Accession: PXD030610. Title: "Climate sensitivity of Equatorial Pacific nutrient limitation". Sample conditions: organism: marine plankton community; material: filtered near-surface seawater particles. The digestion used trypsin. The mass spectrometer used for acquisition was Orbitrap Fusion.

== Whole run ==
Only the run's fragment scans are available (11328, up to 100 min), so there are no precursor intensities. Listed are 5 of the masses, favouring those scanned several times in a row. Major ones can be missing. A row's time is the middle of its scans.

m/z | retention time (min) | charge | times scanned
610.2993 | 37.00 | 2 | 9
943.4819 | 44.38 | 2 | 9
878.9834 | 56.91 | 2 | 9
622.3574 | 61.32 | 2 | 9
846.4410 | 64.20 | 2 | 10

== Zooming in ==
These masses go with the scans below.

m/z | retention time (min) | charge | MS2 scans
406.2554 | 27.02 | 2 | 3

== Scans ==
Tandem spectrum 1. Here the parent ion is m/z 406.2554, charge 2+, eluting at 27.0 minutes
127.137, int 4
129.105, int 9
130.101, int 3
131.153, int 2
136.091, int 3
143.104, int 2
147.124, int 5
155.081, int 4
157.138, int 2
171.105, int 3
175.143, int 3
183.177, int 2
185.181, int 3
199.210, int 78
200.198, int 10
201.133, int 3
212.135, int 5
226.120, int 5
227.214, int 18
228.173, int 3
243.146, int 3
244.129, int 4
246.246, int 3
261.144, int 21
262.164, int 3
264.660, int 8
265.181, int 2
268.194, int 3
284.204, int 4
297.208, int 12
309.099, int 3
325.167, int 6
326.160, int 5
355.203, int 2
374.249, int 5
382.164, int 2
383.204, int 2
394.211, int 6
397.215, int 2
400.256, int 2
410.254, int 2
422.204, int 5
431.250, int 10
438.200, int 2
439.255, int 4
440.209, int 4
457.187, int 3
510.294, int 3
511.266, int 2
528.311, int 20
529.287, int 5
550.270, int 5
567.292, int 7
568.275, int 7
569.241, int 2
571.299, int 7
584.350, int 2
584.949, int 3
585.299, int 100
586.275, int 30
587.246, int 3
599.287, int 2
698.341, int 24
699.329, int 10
Peptide candidates:
- LLGPGLNK | medium
Matched peaks: y1-18 = 129.105; y2-18 = 243.146; y2-17 = 244.129; y5^2+ = 264.660; b3 = 284.204; y3 = 374.249; y4 = 431.250; y5 = 528.311

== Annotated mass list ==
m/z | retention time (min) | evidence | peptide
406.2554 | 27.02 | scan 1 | LLGPGLNK (uncertain)